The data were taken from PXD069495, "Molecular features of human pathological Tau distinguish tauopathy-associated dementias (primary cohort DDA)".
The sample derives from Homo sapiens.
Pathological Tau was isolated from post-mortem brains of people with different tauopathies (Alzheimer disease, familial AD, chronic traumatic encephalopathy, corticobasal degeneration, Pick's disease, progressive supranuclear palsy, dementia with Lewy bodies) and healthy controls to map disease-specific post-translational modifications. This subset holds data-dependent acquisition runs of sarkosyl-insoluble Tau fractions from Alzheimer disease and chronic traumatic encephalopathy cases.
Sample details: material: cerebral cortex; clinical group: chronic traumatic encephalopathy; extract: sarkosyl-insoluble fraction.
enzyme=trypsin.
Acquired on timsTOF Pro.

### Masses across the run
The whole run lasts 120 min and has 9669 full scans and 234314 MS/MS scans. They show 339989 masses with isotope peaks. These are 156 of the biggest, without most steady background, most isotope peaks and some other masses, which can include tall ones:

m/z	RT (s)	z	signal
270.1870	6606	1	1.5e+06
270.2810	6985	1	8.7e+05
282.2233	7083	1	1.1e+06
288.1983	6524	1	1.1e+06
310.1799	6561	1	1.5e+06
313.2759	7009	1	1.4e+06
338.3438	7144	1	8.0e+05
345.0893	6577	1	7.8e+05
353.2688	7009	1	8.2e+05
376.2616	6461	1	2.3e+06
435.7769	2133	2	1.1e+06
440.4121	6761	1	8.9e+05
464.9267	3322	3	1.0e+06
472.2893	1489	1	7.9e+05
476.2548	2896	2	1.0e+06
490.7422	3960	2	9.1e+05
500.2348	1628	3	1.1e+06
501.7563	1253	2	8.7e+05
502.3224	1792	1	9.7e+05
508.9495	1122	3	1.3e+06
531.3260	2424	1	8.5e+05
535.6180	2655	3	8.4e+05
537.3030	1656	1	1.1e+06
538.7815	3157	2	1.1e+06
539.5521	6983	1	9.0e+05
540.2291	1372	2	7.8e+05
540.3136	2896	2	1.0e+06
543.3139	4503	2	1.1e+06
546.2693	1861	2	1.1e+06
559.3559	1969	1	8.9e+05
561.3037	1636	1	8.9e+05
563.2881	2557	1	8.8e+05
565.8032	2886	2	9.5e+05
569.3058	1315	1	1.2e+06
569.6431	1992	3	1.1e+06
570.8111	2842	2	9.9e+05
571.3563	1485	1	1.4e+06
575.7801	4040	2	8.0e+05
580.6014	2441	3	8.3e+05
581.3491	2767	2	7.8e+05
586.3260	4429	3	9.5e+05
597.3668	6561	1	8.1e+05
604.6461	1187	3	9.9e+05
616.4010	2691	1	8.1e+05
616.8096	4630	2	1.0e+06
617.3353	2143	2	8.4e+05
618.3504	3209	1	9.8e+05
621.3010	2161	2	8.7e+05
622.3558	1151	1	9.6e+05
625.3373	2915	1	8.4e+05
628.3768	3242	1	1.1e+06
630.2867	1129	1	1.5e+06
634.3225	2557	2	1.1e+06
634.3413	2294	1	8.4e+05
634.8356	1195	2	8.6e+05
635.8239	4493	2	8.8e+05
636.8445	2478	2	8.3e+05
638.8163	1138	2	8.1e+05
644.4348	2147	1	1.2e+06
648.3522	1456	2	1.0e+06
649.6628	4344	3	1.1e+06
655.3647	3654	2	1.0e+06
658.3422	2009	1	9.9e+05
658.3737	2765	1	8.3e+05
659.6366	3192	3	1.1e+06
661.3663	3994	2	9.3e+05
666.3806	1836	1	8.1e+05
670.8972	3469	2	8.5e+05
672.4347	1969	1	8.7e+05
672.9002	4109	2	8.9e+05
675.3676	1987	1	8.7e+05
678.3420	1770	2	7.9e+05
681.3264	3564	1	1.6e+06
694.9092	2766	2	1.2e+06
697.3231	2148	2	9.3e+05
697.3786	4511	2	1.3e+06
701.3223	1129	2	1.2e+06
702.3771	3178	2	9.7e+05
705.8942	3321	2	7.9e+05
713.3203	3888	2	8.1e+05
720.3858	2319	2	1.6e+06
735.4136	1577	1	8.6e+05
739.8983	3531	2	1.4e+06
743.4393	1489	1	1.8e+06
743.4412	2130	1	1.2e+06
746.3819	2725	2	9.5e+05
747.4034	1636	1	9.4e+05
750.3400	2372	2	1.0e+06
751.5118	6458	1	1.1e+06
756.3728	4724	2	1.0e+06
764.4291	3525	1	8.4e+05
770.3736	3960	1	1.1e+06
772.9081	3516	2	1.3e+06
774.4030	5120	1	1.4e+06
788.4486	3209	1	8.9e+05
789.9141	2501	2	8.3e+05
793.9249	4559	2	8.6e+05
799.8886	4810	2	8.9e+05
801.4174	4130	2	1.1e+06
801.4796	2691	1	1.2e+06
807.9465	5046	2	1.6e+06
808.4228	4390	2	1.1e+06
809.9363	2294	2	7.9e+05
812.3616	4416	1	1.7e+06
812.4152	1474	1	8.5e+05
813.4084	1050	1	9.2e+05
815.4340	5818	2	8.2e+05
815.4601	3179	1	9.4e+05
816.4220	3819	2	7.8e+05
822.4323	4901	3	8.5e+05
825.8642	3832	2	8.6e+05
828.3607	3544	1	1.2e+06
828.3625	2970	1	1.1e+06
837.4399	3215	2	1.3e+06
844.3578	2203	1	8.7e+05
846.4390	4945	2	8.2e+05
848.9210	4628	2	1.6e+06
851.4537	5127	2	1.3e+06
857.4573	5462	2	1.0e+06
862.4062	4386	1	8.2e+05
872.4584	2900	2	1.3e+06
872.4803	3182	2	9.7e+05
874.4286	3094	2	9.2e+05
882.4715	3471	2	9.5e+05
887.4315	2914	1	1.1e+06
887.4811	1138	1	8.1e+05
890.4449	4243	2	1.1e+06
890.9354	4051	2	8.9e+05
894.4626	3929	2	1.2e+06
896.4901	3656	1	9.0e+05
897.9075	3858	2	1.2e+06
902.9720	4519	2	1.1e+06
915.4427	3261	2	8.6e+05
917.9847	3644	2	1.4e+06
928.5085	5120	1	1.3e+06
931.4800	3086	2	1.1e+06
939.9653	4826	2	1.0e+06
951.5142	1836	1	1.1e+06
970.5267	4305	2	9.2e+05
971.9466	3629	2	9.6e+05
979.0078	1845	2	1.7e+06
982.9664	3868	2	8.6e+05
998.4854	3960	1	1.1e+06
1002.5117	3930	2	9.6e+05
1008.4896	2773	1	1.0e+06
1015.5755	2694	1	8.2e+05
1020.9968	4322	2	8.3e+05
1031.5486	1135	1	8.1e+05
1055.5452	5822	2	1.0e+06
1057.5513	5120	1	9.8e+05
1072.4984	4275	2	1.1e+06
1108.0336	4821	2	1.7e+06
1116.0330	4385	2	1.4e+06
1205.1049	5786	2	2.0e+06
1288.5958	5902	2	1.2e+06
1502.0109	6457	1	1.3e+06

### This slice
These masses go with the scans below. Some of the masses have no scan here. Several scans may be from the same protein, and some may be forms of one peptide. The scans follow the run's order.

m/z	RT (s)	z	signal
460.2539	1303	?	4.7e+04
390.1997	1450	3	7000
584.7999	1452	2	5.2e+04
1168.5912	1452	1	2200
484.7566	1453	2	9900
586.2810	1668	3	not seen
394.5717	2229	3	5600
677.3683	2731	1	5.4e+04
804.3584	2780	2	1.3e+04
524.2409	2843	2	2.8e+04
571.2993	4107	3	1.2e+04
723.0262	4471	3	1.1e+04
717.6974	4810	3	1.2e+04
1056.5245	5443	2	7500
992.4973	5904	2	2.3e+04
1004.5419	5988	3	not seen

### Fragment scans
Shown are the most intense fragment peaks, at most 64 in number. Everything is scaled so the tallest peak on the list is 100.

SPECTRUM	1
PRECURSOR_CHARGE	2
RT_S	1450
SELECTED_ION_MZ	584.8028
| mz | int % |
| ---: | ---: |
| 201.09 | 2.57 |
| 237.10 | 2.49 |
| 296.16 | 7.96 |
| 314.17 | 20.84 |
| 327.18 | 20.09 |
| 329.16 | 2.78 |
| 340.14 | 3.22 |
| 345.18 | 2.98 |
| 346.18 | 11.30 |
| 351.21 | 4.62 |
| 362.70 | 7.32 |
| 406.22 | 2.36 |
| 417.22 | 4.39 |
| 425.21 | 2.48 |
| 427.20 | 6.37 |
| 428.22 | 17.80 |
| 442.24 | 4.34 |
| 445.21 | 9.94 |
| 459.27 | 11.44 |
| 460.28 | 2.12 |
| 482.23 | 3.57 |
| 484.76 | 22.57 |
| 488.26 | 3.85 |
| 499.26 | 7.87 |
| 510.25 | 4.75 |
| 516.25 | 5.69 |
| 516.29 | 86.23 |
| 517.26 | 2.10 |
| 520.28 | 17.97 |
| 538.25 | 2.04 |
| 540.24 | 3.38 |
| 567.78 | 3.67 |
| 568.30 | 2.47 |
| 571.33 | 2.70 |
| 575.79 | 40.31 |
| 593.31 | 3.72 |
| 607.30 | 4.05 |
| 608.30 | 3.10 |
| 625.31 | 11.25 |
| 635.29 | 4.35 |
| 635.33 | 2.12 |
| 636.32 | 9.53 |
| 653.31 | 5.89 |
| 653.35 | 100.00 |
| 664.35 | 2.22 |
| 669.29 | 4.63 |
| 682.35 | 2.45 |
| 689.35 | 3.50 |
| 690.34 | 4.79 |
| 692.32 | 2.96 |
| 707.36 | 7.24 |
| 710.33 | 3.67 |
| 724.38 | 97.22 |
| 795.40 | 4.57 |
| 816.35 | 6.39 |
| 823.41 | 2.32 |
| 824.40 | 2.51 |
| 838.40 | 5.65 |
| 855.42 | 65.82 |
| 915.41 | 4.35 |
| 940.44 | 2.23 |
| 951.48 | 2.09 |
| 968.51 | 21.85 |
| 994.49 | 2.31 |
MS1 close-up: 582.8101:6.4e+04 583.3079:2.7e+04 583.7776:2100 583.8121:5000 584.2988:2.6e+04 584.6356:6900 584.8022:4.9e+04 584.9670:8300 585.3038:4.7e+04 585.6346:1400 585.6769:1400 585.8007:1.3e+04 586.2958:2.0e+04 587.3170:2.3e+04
Possible identities:
1. EALMAHGLGNR: 99%
Protein: Delta-aminolevulinic acid dehydratase (ALAD, P13716)
Explained peaks: b3-H2O at 296.16, b3 at 314.17, y6++ at 327.18, y3-NH3 at 329.16, internal MAH at 340.14, y3 at 346.18, y7++ at 362.70, a4 at 417.22, b4-H2O at 427.20, y8++ at 428.22, y4-NH3 at 442.24, b4 at 445.21, y4 at 459.27, y9++ at 484.76, a5 at 488.26, y5-NH3 at 499.26, b5 at 516.25, y5 at 516.29, y10++ at 520.28, precursor-H2O++ at 575.79, a6 at 625.31, b6-H2O at 635.29, y6-NH3 at 636.32, b6 at 653.31, y6 at 653.35, b7-H2O at 692.32, y7-NH3 at 707.36, b7 at 710.33, y7 at 724.38, b8 at 823.41, y8-NH3 at 838.40, y8 at 855.42, y9-NH3 at 951.48, y9 at 968.51, b10 at 994.49

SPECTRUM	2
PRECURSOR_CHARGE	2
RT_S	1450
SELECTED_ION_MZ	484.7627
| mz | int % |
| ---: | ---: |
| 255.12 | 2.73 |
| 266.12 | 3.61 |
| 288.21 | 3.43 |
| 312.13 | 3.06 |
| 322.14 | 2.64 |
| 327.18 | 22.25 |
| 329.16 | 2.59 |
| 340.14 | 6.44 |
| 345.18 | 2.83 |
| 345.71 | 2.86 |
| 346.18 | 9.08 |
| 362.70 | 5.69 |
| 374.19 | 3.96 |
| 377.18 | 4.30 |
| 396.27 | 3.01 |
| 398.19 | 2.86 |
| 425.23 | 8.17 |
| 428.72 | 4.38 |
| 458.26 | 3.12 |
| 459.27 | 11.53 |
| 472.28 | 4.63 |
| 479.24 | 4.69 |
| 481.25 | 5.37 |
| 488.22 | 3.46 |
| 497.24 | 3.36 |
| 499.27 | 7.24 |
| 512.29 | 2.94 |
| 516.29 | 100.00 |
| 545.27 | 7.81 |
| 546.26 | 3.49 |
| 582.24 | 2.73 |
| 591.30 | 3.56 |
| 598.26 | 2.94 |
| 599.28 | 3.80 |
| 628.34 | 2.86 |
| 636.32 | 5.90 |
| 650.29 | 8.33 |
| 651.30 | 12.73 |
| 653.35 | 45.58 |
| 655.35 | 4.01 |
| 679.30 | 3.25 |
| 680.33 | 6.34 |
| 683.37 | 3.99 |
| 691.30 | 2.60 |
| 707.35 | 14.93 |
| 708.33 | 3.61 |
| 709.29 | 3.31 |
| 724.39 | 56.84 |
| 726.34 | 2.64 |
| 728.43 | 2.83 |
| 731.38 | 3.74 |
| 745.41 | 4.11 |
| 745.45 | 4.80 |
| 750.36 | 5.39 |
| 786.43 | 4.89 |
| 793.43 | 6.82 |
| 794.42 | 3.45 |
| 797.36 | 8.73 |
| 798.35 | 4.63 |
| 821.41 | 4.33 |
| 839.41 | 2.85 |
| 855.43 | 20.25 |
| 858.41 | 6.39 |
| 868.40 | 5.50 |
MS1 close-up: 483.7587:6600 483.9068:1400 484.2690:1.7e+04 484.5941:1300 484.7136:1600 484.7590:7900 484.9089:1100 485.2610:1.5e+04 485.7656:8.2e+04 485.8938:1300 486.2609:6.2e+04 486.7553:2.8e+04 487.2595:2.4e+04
Against scan 1, this peptide measures about 200.08 Da lighter. The two peak together, so the shorter may have broken off the longer in the ion source. Recurring here: scan 1's y3, y4, y5, y6, y6++, y7, y7++ and y8.
Possible identities:
1. LMAHGLGNR: 99%
Protein: Delta-aminolevulinic acid dehydratase (ALAD, P13716)
Explained peaks: internal AHG at 266.12, y6++ at 327.18, y3-NH3 at 329.16, y3 at 346.18, y7++ at 362.70, y4 at 459.27, y5-NH3 at 499.27, y5 at 516.29, y6-NH3 at 636.32, y6 at 653.35, y7 at 724.39, y8 at 855.43

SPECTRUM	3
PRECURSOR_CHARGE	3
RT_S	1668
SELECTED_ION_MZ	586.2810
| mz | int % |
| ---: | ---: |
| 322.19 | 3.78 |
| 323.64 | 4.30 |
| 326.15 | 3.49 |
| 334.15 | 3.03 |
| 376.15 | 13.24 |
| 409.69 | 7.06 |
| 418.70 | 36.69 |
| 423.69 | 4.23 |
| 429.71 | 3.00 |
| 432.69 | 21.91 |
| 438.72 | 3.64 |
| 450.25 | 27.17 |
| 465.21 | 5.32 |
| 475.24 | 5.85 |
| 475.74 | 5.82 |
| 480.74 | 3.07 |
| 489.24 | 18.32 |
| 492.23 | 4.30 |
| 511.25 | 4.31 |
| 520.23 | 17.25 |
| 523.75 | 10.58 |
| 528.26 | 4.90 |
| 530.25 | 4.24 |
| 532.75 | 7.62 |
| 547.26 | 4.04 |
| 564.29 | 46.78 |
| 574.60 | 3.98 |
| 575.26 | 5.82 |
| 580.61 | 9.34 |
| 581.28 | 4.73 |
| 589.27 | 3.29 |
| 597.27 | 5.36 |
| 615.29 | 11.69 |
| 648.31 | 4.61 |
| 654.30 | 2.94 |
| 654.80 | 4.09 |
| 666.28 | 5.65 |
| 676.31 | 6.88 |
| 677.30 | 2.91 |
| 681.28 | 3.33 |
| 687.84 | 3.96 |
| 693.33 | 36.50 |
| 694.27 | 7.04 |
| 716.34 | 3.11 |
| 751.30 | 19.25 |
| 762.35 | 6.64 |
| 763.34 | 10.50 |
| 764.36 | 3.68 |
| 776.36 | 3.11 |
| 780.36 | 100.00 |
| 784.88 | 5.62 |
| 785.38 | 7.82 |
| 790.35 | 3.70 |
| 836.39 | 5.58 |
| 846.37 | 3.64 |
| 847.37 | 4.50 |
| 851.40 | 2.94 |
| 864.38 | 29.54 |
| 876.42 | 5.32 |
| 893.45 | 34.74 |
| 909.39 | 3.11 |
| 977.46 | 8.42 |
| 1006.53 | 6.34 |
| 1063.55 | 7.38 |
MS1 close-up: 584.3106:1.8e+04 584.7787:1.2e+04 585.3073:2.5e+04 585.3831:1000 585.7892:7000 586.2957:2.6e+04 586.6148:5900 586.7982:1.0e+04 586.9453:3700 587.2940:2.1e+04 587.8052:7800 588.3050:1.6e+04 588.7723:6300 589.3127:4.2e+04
Possible identities:
1. TSHGHC(pam)GLLSENGAFR: 99%
Protein: Delta-aminolevulinic acid dehydratase (ALAD, P13716)
Explained peaks: y2 at 322.19, b3 at 326.15, b7++ at 376.15, b8-H2O++ at 423.69, b8++ at 432.69, y8-NH3++ at 438.72, y4 at 450.25, b9++ at 489.24, a5 at 492.23, b5 at 520.23, b10-H2O++ at 523.75, b10++ at 532.75, y5-NH3 at 547.26, y5 at 564.29, precursor-NH3+++ at 580.61, b11++ at 597.27, b12++ at 654.30, b12++ M+1 at 654.80, a6 at 666.28, y6-NH3 at 676.31, y12++ at 687.84, y6 at 693.33, b6 at 694.27, y13++ at 716.34, b7 at 751.30, y7-H2O at 762.35, y7-NH3 at 763.34, y14-NH3++ at 776.36, y7 at 780.36, y14++ at 784.88, y14++ M+1 at 785.38, a8 at 836.39, b8-H2O at 846.37, b8 at 864.38, y8-NH3 at 876.42, y8 at 893.45, b9 at 977.46, y9 at 1006.53, y10 at 1063.55

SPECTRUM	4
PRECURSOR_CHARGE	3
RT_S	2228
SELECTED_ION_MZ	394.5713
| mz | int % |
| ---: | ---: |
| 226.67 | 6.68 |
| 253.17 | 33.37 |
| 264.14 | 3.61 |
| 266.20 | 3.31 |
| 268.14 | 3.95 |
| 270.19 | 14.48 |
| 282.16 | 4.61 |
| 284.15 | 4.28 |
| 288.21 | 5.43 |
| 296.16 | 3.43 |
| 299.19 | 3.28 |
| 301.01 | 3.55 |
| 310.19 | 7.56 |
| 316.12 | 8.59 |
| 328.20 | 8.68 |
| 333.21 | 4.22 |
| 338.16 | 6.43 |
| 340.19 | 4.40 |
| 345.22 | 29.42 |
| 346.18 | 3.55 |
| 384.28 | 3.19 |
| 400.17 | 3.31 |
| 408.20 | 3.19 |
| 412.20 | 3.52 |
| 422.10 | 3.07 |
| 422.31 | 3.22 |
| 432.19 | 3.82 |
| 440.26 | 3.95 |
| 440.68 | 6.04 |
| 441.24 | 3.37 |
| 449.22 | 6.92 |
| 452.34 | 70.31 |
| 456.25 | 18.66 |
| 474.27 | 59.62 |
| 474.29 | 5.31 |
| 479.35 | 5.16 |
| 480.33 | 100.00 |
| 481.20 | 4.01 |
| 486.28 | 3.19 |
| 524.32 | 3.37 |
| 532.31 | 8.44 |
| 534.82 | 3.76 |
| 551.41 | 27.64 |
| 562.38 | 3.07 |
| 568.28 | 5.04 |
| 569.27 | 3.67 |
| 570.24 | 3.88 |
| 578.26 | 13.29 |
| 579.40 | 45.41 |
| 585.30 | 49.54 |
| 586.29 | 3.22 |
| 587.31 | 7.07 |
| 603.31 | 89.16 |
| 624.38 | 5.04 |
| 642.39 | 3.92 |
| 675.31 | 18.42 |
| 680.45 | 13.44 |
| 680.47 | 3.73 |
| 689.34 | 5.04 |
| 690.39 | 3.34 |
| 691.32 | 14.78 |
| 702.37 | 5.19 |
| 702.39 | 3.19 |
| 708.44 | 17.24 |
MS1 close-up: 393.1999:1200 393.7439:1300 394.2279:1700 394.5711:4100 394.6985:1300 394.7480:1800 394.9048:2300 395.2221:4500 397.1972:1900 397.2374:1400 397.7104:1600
Possible identities:
1. LRPLVEEGLR: 99%
Protein: Delta-aminolevulinic acid dehydratase (ALAD, P13716)
Explained peaks: b2-NH3 at 253.17, b2 at 270.19, y2 at 288.21, internal EEG at 316.12, y3-NH3 at 328.20, y3 at 345.22, a4 at 452.34, y4-H2O at 456.25, y4 at 474.27, b4 at 480.33, a5 at 551.41, b5-NH3 at 562.38, b5 at 579.40, y5-H2O at 585.30, y5-NH3 at 586.29, y5 at 603.31, a6 at 680.45, y6 at 702.39, b6 at 708.44

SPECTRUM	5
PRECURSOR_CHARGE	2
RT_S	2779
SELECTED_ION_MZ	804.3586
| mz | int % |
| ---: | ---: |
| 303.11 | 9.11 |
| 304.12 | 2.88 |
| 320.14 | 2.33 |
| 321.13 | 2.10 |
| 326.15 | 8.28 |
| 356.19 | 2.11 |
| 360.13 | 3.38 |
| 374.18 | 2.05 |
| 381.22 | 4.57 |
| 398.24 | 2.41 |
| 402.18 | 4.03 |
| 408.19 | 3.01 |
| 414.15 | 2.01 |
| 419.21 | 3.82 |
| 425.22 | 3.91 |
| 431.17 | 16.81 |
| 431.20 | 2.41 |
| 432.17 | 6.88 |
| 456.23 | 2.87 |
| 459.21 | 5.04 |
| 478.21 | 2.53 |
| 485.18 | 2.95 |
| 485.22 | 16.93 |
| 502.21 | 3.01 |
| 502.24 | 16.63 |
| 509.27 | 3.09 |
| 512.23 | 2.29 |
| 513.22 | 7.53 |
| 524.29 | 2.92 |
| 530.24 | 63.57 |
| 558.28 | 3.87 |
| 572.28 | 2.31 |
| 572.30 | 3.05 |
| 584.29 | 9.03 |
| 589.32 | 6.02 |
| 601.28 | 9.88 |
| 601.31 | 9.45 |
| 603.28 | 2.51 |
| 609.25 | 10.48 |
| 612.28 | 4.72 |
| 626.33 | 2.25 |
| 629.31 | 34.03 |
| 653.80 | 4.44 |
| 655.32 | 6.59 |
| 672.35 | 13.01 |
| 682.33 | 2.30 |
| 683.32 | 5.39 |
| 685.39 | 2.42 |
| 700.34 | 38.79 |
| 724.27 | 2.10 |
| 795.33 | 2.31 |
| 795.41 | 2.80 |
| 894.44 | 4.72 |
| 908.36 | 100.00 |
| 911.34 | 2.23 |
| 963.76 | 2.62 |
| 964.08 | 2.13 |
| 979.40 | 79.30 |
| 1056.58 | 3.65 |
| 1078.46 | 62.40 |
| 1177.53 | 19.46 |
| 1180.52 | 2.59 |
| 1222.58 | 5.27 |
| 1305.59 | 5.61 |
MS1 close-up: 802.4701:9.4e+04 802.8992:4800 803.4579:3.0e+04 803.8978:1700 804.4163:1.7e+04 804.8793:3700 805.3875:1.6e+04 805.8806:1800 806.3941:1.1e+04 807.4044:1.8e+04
Possible identities:
1. AGC(pam)QVVAPSDMMDGR: 99%
Protein: Delta-aminolevulinic acid dehydratase (ALAD, P13716)
Explained peaks: b3 at 303.11, internal GC(pam)Q at 360.13, internal QVVA at 398.24, internal C(pam)QV at 402.18, b4 at 431.17, internal GC(pam)QV at 459.21, y4 at 478.21, a5 at 502.24, b5-H2O at 512.23, b5-NH3 at 513.22, b5 at 530.24, a6 at 601.31, y5 at 609.25, b6-NH3 at 612.28, b6 at 629.31, a7 at 672.35, b7-H2O at 682.33, b7-NH3 at 683.32, b7 at 700.34, y6 at 724.27, y8 at 908.36, y9 at 979.40, y10 at 1078.46, y11 at 1177.53, y12 at 1305.59

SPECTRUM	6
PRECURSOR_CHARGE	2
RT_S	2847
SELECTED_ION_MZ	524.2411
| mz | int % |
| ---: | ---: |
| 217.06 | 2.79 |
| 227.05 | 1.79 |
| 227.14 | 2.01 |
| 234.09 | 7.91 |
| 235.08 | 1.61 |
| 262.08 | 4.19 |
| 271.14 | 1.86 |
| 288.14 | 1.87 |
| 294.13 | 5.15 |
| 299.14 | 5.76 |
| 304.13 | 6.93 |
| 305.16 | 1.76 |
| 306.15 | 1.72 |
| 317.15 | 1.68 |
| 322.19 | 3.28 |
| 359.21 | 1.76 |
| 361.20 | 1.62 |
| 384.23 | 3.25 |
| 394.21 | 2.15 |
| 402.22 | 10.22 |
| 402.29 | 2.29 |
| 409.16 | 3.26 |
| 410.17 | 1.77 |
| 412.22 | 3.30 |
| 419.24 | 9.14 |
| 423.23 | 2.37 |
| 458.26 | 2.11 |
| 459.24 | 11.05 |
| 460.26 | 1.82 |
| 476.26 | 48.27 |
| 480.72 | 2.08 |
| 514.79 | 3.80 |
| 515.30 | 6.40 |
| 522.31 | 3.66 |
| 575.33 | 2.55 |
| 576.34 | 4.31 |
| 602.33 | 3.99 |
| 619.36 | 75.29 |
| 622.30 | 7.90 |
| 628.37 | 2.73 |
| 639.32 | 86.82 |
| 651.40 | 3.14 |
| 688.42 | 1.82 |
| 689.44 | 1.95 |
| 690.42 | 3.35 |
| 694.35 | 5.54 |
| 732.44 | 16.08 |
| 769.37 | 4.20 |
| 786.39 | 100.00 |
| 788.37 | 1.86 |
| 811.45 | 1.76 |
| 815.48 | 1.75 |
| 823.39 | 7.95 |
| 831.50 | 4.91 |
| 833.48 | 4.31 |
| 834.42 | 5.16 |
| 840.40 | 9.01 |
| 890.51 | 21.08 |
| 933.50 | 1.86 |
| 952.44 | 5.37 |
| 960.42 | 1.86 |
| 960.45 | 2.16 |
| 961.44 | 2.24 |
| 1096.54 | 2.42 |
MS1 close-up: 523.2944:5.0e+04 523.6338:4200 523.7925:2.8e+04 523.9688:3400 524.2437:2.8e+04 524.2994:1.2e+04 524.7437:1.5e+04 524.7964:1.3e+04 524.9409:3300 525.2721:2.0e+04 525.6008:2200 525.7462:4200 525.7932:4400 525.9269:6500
Possible identities:
1. SC(pam)FYGPFR: 99%
Protein: Delta-aminolevulinic acid dehydratase (ALAD, P13716)
Explained peaks: a2 at 234.09, b2 at 262.08, y2-NH3 at 305.16, y2 at 322.19, y3-NH3 at 402.22, b3 at 409.16, y3 at 419.24, y4-NH3 at 459.24, y4 at 476.26, y7++ at 480.72, y5-NH3 at 622.30, y5 at 639.32, y6-NH3 at 769.37, y6 at 786.39, y7 at 960.45, y7 M+1 at 961.44

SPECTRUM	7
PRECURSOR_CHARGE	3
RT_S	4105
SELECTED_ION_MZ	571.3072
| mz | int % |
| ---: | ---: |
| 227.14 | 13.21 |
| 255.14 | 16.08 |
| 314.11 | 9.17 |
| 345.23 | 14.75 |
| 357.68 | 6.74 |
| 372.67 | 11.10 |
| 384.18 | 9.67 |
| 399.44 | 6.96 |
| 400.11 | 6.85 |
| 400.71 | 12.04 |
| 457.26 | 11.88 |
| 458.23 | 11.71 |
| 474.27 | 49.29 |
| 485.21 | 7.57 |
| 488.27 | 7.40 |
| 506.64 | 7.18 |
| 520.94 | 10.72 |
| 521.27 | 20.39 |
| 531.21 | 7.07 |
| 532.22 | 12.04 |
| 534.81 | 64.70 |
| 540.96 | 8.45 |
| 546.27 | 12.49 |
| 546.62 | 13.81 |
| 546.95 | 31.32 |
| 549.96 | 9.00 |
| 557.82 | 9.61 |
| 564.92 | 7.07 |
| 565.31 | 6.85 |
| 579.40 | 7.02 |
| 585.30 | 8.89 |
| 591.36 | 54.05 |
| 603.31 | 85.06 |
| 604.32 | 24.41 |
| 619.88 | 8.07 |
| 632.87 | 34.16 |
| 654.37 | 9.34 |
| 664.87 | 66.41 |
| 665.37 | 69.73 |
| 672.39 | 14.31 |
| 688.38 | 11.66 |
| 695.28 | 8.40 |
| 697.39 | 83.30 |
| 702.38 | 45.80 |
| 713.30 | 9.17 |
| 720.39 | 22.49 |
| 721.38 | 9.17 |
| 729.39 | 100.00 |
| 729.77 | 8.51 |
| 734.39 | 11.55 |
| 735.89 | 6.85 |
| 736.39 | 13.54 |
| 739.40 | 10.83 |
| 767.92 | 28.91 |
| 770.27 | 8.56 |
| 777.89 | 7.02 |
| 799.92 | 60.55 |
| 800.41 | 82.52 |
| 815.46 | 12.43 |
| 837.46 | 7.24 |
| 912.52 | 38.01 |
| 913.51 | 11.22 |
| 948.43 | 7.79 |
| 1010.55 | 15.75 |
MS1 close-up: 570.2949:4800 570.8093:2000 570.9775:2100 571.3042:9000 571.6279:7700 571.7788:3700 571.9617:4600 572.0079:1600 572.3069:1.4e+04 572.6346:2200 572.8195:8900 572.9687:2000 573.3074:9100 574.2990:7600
Possible identities:
1. (fo)-LEEMLRPLVEEGLR: 35%
2. another sequence or form: 65%
Protein: Delta-aminolevulinic acid dehydratase (ALAD, P13716), if the peptide is right
Explained peaks: y3 at 345.23, b6++ at 400.71, y4 at 474.27, b4 at 531.21, y9++ at 534.81, precursor-H2O+++ at 565.31, y5-H2O at 585.30, y10++ at 591.36, y5 at 603.31, y6 at 702.38, y12++ at 721.38, b6 at 800.41, y7 at 815.46, y8 at 912.52, b8 at 1010.55

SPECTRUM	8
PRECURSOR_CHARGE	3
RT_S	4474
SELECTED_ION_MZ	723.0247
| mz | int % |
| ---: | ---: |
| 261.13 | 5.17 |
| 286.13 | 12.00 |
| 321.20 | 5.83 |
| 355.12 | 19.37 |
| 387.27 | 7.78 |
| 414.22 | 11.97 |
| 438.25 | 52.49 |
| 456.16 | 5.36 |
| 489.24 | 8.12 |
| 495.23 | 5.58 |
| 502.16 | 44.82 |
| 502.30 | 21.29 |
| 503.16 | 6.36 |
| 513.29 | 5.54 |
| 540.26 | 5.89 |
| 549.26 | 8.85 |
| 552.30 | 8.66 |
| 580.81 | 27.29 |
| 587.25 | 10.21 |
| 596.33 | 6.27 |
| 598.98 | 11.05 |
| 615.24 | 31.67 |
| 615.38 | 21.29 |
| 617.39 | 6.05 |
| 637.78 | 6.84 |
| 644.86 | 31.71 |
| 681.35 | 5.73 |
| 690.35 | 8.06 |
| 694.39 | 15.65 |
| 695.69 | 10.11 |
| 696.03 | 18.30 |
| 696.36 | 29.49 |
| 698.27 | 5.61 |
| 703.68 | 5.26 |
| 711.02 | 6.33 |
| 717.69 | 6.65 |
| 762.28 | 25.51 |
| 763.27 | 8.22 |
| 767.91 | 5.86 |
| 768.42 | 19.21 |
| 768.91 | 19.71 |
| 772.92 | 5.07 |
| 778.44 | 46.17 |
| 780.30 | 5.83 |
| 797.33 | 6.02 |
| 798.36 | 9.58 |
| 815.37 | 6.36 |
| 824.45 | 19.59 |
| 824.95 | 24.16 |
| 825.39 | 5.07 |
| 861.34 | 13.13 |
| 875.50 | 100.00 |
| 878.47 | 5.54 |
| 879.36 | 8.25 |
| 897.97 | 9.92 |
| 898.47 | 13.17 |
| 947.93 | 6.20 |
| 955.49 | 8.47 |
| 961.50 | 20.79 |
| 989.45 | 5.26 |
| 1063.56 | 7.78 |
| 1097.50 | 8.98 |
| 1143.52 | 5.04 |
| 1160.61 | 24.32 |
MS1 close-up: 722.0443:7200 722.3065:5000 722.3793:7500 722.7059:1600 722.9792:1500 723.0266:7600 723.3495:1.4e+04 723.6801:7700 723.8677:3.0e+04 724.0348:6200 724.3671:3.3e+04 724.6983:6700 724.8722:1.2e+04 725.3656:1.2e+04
Possible identities:
1. EGADM(ox)LM(ox)VKPGMPYLDIVR: 99%
Protein: Delta-aminolevulinic acid dehydratase (ALAD, P13716)
Explained peaks: internal M(ox)L at 261.13, b4-H2O at 355.12, y3 at 387.27, y7++ at 438.25, internal PYLD at 489.24, b5-H2O at 502.16, y4 at 502.30, y10++ at 580.81, b6-H2O at 615.24, y5 at 615.38, b12-H2O++ at 637.78, y11++ at 644.86, y12++ at 694.39, b7-H2O at 762.28, y13++ at 767.91, y6 at 778.44, b7 at 780.30, y14++ at 824.45, y14++ M+1 at 824.95, b8-H2O at 861.34, y7 at 875.50, b8 at 879.36, y15++ at 897.97, y15++ M+1 at 898.47, y16++ at 955.49, b9-H2O at 989.45, y9 at 1063.56, b11-H2O at 1143.52, y10 at 1160.61

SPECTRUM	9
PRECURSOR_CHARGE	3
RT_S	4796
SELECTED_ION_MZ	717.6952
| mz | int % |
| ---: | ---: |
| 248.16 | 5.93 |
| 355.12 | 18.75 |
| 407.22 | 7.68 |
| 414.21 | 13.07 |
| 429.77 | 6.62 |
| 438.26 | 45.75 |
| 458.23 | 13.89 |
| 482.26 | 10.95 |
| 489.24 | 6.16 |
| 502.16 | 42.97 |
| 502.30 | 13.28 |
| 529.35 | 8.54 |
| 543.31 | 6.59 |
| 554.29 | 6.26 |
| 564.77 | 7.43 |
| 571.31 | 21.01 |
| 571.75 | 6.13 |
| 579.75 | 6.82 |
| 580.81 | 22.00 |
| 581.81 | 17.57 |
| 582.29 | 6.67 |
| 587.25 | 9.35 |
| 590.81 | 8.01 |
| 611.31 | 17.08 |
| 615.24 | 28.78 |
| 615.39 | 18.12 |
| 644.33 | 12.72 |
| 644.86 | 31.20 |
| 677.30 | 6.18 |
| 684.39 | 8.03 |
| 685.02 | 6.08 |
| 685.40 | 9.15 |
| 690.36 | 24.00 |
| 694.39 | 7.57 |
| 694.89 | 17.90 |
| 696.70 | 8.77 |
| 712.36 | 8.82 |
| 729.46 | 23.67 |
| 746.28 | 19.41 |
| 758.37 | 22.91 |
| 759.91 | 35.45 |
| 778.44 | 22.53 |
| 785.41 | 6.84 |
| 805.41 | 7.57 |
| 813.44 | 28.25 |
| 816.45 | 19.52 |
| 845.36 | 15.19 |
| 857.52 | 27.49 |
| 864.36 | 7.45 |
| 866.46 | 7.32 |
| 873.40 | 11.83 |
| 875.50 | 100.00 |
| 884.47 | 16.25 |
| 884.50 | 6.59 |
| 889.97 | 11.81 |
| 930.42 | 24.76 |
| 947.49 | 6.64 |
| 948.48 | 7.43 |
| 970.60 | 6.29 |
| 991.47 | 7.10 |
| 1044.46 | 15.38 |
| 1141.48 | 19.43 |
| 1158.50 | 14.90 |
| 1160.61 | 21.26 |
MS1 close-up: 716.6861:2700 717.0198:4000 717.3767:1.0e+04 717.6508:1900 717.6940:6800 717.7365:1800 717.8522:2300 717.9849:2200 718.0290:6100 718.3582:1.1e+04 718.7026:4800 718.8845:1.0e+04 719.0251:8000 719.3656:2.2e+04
Relative to scan 8, this peptide measures about 15.99 Da lighter. The peaks in common include scan 8's y5, y6, y7, y7++, y10, y10++, y11++ and y12++. Shifted by that mass, divided by the ion's charge: scan 8's y13++ to 759.91, y14++ to 816.45, y15++ to 889.97, y16++ to 947.49.
Possible identities:
1. EGADM(ox)LMVKPGMPYLDIVR: 99%
Protein: Delta-aminolevulinic acid dehydratase (ALAD, P13716)
Explained peaks: b4-H2O at 355.12, internal KPGM at 414.21, y7++ at 438.26, b5-H2O at 502.16, y4 at 502.30, b11-NH3++ at 564.77, y10++ at 580.81, b6-H2O at 615.24, y5 at 615.39, y11++ at 644.86, y12-H2O++ at 685.40, y12++ at 694.39, b7-H2O at 746.28, y13++ at 759.91, y6 at 778.44, y14++ at 816.45, b8-H2O at 845.36, y7 at 875.50, y15++ at 889.97, y16++ at 947.49, b9 at 991.47, y10 at 1160.61
Probably co-isolated: QYKPVVYSNTIQSLAAIVR (3+), giving y5 at 529.35, y7 at 729.46, y8 at 857.52, y9 at 970.60

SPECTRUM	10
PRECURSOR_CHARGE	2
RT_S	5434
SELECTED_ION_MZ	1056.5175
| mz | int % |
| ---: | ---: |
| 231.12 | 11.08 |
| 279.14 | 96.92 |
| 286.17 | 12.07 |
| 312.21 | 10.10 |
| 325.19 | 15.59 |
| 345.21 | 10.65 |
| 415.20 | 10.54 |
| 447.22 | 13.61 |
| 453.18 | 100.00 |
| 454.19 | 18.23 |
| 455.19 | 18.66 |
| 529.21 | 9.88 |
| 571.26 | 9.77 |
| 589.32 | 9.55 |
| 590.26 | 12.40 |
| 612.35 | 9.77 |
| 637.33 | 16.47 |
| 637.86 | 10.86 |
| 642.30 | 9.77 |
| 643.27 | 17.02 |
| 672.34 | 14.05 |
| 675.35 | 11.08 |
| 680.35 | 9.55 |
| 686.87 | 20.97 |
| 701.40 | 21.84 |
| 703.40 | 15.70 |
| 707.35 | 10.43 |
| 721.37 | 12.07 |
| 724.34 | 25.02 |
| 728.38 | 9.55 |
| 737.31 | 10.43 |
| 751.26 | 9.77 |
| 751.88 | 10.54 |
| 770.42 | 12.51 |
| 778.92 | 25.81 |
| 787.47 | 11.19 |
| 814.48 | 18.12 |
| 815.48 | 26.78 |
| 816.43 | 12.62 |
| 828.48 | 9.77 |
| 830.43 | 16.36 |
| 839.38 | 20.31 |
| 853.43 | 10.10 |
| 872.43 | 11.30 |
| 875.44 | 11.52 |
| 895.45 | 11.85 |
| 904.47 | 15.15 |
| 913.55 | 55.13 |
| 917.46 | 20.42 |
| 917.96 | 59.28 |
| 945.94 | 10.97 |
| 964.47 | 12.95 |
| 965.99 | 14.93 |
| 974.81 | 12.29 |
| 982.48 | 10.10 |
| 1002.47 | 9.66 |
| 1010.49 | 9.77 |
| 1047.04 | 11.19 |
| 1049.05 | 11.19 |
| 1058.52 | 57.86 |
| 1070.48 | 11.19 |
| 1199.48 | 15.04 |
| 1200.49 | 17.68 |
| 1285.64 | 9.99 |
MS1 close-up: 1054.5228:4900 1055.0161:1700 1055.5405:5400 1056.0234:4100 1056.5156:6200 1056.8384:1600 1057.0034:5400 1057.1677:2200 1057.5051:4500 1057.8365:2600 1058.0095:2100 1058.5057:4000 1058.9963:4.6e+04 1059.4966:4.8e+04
Possible identities:
1. KTFPNLLVAC(pam)DVC(pam)LC(pam)PY: 99%
Protein: Delta-aminolevulinic acid dehydratase (ALAD, P13716)
Explained peaks: y2 at 279.14, y3 at 453.18, b11++ at 637.33, b12++ at 686.87, b6 at 701.40, b7 at 814.48, b14++ at 830.43, y6 at 839.38, b8 at 913.55, b15++ at 917.46, b16++ at 965.99, y9 at 1199.48

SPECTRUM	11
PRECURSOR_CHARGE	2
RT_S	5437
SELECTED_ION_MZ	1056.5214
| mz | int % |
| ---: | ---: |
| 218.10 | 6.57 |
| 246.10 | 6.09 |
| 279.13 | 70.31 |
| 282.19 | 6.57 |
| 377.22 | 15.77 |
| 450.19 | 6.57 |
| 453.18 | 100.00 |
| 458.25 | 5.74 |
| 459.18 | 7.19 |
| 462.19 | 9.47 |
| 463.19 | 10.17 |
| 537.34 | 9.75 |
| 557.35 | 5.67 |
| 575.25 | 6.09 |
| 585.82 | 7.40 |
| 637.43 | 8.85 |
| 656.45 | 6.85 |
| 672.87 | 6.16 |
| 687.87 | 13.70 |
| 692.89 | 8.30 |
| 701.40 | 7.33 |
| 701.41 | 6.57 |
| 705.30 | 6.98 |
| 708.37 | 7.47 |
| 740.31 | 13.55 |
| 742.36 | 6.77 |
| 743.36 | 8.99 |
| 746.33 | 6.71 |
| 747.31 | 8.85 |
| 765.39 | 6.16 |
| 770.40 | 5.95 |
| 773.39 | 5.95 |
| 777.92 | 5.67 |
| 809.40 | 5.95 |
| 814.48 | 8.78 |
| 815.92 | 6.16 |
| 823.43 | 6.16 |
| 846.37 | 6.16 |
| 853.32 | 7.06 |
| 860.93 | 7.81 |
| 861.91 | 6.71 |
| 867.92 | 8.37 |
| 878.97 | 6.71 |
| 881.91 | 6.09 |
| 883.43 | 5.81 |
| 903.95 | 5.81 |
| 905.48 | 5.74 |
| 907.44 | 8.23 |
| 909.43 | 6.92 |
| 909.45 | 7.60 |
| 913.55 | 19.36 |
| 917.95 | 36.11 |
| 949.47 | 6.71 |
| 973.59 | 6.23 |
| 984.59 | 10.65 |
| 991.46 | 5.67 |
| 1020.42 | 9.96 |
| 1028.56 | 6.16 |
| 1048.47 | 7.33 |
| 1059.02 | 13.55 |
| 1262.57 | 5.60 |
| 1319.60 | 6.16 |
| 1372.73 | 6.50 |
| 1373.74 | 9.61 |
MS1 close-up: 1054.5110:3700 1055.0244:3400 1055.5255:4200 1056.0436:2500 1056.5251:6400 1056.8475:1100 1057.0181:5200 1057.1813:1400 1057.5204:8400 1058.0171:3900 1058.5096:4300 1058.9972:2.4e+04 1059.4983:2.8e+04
The same precursor as scan 10 and at about the same time. Recurring here: scan 10's b6, b7, b8, y2 and y3.
Possible identities:
1. KTFPNLLVAC(pam)DVC(pam)LC(pam)PY: 99%
Protein: Delta-aminolevulinic acid dehydratase (ALAD, P13716)
Explained peaks: y2 at 279.13, b3 at 377.22, y3 at 453.18, internal LVAC(pam) at 458.25, internal PNLLV at 537.34, b6 at 701.40, y5 at 740.31, b13-NH3++ at 765.39, b7 at 814.48, b8 at 913.55, b9 at 984.59, b12 at 1372.73, b12 M+1 at 1373.74

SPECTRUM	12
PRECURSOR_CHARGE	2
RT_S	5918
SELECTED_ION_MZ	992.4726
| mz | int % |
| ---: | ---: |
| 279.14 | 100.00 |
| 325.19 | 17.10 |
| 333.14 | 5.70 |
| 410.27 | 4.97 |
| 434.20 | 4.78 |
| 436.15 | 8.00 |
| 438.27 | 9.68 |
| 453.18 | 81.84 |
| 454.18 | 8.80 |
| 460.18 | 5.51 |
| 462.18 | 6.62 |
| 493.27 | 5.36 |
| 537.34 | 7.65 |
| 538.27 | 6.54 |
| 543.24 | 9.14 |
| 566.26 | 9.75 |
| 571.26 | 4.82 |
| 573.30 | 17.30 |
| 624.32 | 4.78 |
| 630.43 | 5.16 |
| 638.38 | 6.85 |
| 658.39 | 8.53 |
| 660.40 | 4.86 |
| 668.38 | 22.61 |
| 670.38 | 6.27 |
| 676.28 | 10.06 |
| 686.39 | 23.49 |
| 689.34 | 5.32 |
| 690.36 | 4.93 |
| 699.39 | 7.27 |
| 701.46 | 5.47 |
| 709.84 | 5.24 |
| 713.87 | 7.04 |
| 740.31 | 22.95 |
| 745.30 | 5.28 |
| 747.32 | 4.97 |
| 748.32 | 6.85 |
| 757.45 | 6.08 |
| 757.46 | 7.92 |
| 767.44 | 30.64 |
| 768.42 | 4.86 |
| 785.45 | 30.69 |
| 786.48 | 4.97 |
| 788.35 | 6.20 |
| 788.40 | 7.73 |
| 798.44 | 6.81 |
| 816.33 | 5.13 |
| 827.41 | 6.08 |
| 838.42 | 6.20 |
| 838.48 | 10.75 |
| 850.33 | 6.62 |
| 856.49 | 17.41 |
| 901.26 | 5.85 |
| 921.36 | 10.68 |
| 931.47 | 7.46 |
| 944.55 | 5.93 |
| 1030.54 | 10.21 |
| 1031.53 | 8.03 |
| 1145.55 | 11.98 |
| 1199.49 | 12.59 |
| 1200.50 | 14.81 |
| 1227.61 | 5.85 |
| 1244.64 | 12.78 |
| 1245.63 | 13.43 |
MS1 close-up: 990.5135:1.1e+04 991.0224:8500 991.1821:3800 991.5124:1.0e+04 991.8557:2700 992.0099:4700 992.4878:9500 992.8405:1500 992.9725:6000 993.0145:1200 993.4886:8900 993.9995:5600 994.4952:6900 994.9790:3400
Compared with scan 10, the neutral mass is about 128.09 Da lighter. Shared peaks include scan 10's y2, y3 and y9. Moved by the same mass: that scan's b6 to 573.30 (b5 here), b7 to 686.39 (b6 here), b8 to 785.45 (b7 here).
Possible identities:
1. TFPNLLVAC(pam)DVC(pam)LC(pam)PY: 99%
Protein: Delta-aminolevulinic acid dehydratase (ALAD, P13716)
Explained peaks: y2 at 279.14, internal PNL at 325.19, internal PNLL at 438.27, y3 at 453.18, internal C(pam)LC(pam) at 462.18, internal PNLLV at 537.34, y4 at 566.26, b5 at 573.30, a6 at 658.39, b6-H2O at 668.38, b6 at 686.39, y5 at 740.31, a7 at 757.46, b7-H2O at 767.44, b7-NH3 at 768.42, b7 at 785.45, b8-H2O at 838.48, b8 at 856.49, b9 at 1030.54, b10 at 1145.55, y9 at 1199.49, y9 M+1 at 1200.50, b11-NH3 at 1227.61, b11 at 1244.64

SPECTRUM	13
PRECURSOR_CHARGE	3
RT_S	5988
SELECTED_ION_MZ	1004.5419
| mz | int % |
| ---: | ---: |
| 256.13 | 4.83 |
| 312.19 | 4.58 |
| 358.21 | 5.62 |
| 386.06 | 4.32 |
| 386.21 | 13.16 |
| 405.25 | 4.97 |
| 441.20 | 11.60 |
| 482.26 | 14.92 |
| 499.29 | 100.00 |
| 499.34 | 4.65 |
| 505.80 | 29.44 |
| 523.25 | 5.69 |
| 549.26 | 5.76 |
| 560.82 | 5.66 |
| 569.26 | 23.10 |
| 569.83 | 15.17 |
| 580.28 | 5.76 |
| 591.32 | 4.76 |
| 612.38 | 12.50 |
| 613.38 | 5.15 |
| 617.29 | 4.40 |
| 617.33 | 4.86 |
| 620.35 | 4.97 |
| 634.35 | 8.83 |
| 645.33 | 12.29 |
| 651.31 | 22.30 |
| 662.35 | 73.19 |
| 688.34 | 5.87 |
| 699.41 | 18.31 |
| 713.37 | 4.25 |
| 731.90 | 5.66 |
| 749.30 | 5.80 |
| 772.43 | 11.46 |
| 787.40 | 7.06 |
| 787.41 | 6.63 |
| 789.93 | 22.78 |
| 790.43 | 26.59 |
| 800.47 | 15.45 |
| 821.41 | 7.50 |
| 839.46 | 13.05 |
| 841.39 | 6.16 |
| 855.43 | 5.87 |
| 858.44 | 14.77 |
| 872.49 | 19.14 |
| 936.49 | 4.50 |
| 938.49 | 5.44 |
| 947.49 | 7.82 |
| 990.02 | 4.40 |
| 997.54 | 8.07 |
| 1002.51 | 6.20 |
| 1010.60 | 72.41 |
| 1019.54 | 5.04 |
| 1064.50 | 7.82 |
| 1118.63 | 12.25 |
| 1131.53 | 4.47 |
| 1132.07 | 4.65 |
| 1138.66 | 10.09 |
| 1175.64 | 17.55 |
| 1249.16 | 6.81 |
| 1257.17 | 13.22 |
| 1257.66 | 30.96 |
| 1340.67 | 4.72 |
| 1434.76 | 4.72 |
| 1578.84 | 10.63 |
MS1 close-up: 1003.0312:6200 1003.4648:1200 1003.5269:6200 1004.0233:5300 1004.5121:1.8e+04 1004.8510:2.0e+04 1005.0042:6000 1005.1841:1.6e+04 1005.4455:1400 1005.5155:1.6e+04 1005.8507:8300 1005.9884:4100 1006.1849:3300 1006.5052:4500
Possible identities:
1. ASNLIYPIFVTDVPDDIQPITSLPGVAR: 90%
Protein: Delta-aminolevulinic acid dehydratase (ALAD, P13716)
Explained peaks: internal PIT at 312.19, internal PIF at 358.21, b4 at 386.21, internal PDDI at 441.20, b5-NH3 at 482.26, b5 at 499.29, y10++ at 505.80, y11-H2O++ at 560.82, internal PDDIQ at 569.26, y11++ at 569.83, y6 at 612.38, a6 at 634.35, b6-NH3 at 645.33, b6 at 662.35, y7 at 699.41, y15++ at 789.93, y15++ M+1 at 790.43, y8 at 800.47, y16++ at 839.46, b8 at 872.49, y18-H2O++ at 938.49, y18++ at 947.49, b9-NH3 at 1002.51, y10 at 1010.60, b9 at 1019.54, b10 at 1118.63, y11 at 1138.66, y22++ at 1175.64, y23++ at 1257.17, y15 at 1578.84

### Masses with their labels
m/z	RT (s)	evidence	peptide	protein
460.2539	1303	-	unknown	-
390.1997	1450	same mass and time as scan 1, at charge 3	EALMAHGLGNR	ALAD
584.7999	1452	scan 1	EALMAHGLGNR	ALAD
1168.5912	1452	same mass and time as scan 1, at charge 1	EALMAHGLGNR	ALAD
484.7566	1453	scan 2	LMAHGLGNR	ALAD
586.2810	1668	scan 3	TSHGHC(pam)GLLSENGAFR	ALAD
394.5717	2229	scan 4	LRPLVEEGLR	ALAD
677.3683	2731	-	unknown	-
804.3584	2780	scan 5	AGC(pam)QVVAPSDMMDGR	ALAD
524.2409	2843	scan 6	SC(pam)FYGPFR	ALAD
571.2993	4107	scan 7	(fo)-LEEMLRPLVEEGLR (only a guess)	ALAD, if the peptide is right
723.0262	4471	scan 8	EGADM(ox)LM(ox)VKPGMPYLDIVR	ALAD
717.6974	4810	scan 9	EGADM(ox)LMVKPGMPYLDIVR	ALAD
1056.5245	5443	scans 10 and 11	KTFPNLLVAC(pam)DVC(pam)LC(pam)PY	ALAD
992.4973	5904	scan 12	TFPNLLVAC(pam)DVC(pam)LC(pam)PY	ALAD
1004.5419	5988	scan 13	ASNLIYPIFVTDVPDDIQPITSLPGVAR	ALAD

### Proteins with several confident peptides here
- Scans 1, 2, 3, 4, 5, 6, 8, 9, 10, 11, 12 and 13: 10 peptides of Delta-aminolevulinic acid dehydratase (ALAD, P13716). These scans cover residues 28-55, 65-74, 110-142, 160-174, 180-190, 202-209 and 244-262 of its 330 residues. Scan 7 may belong here too.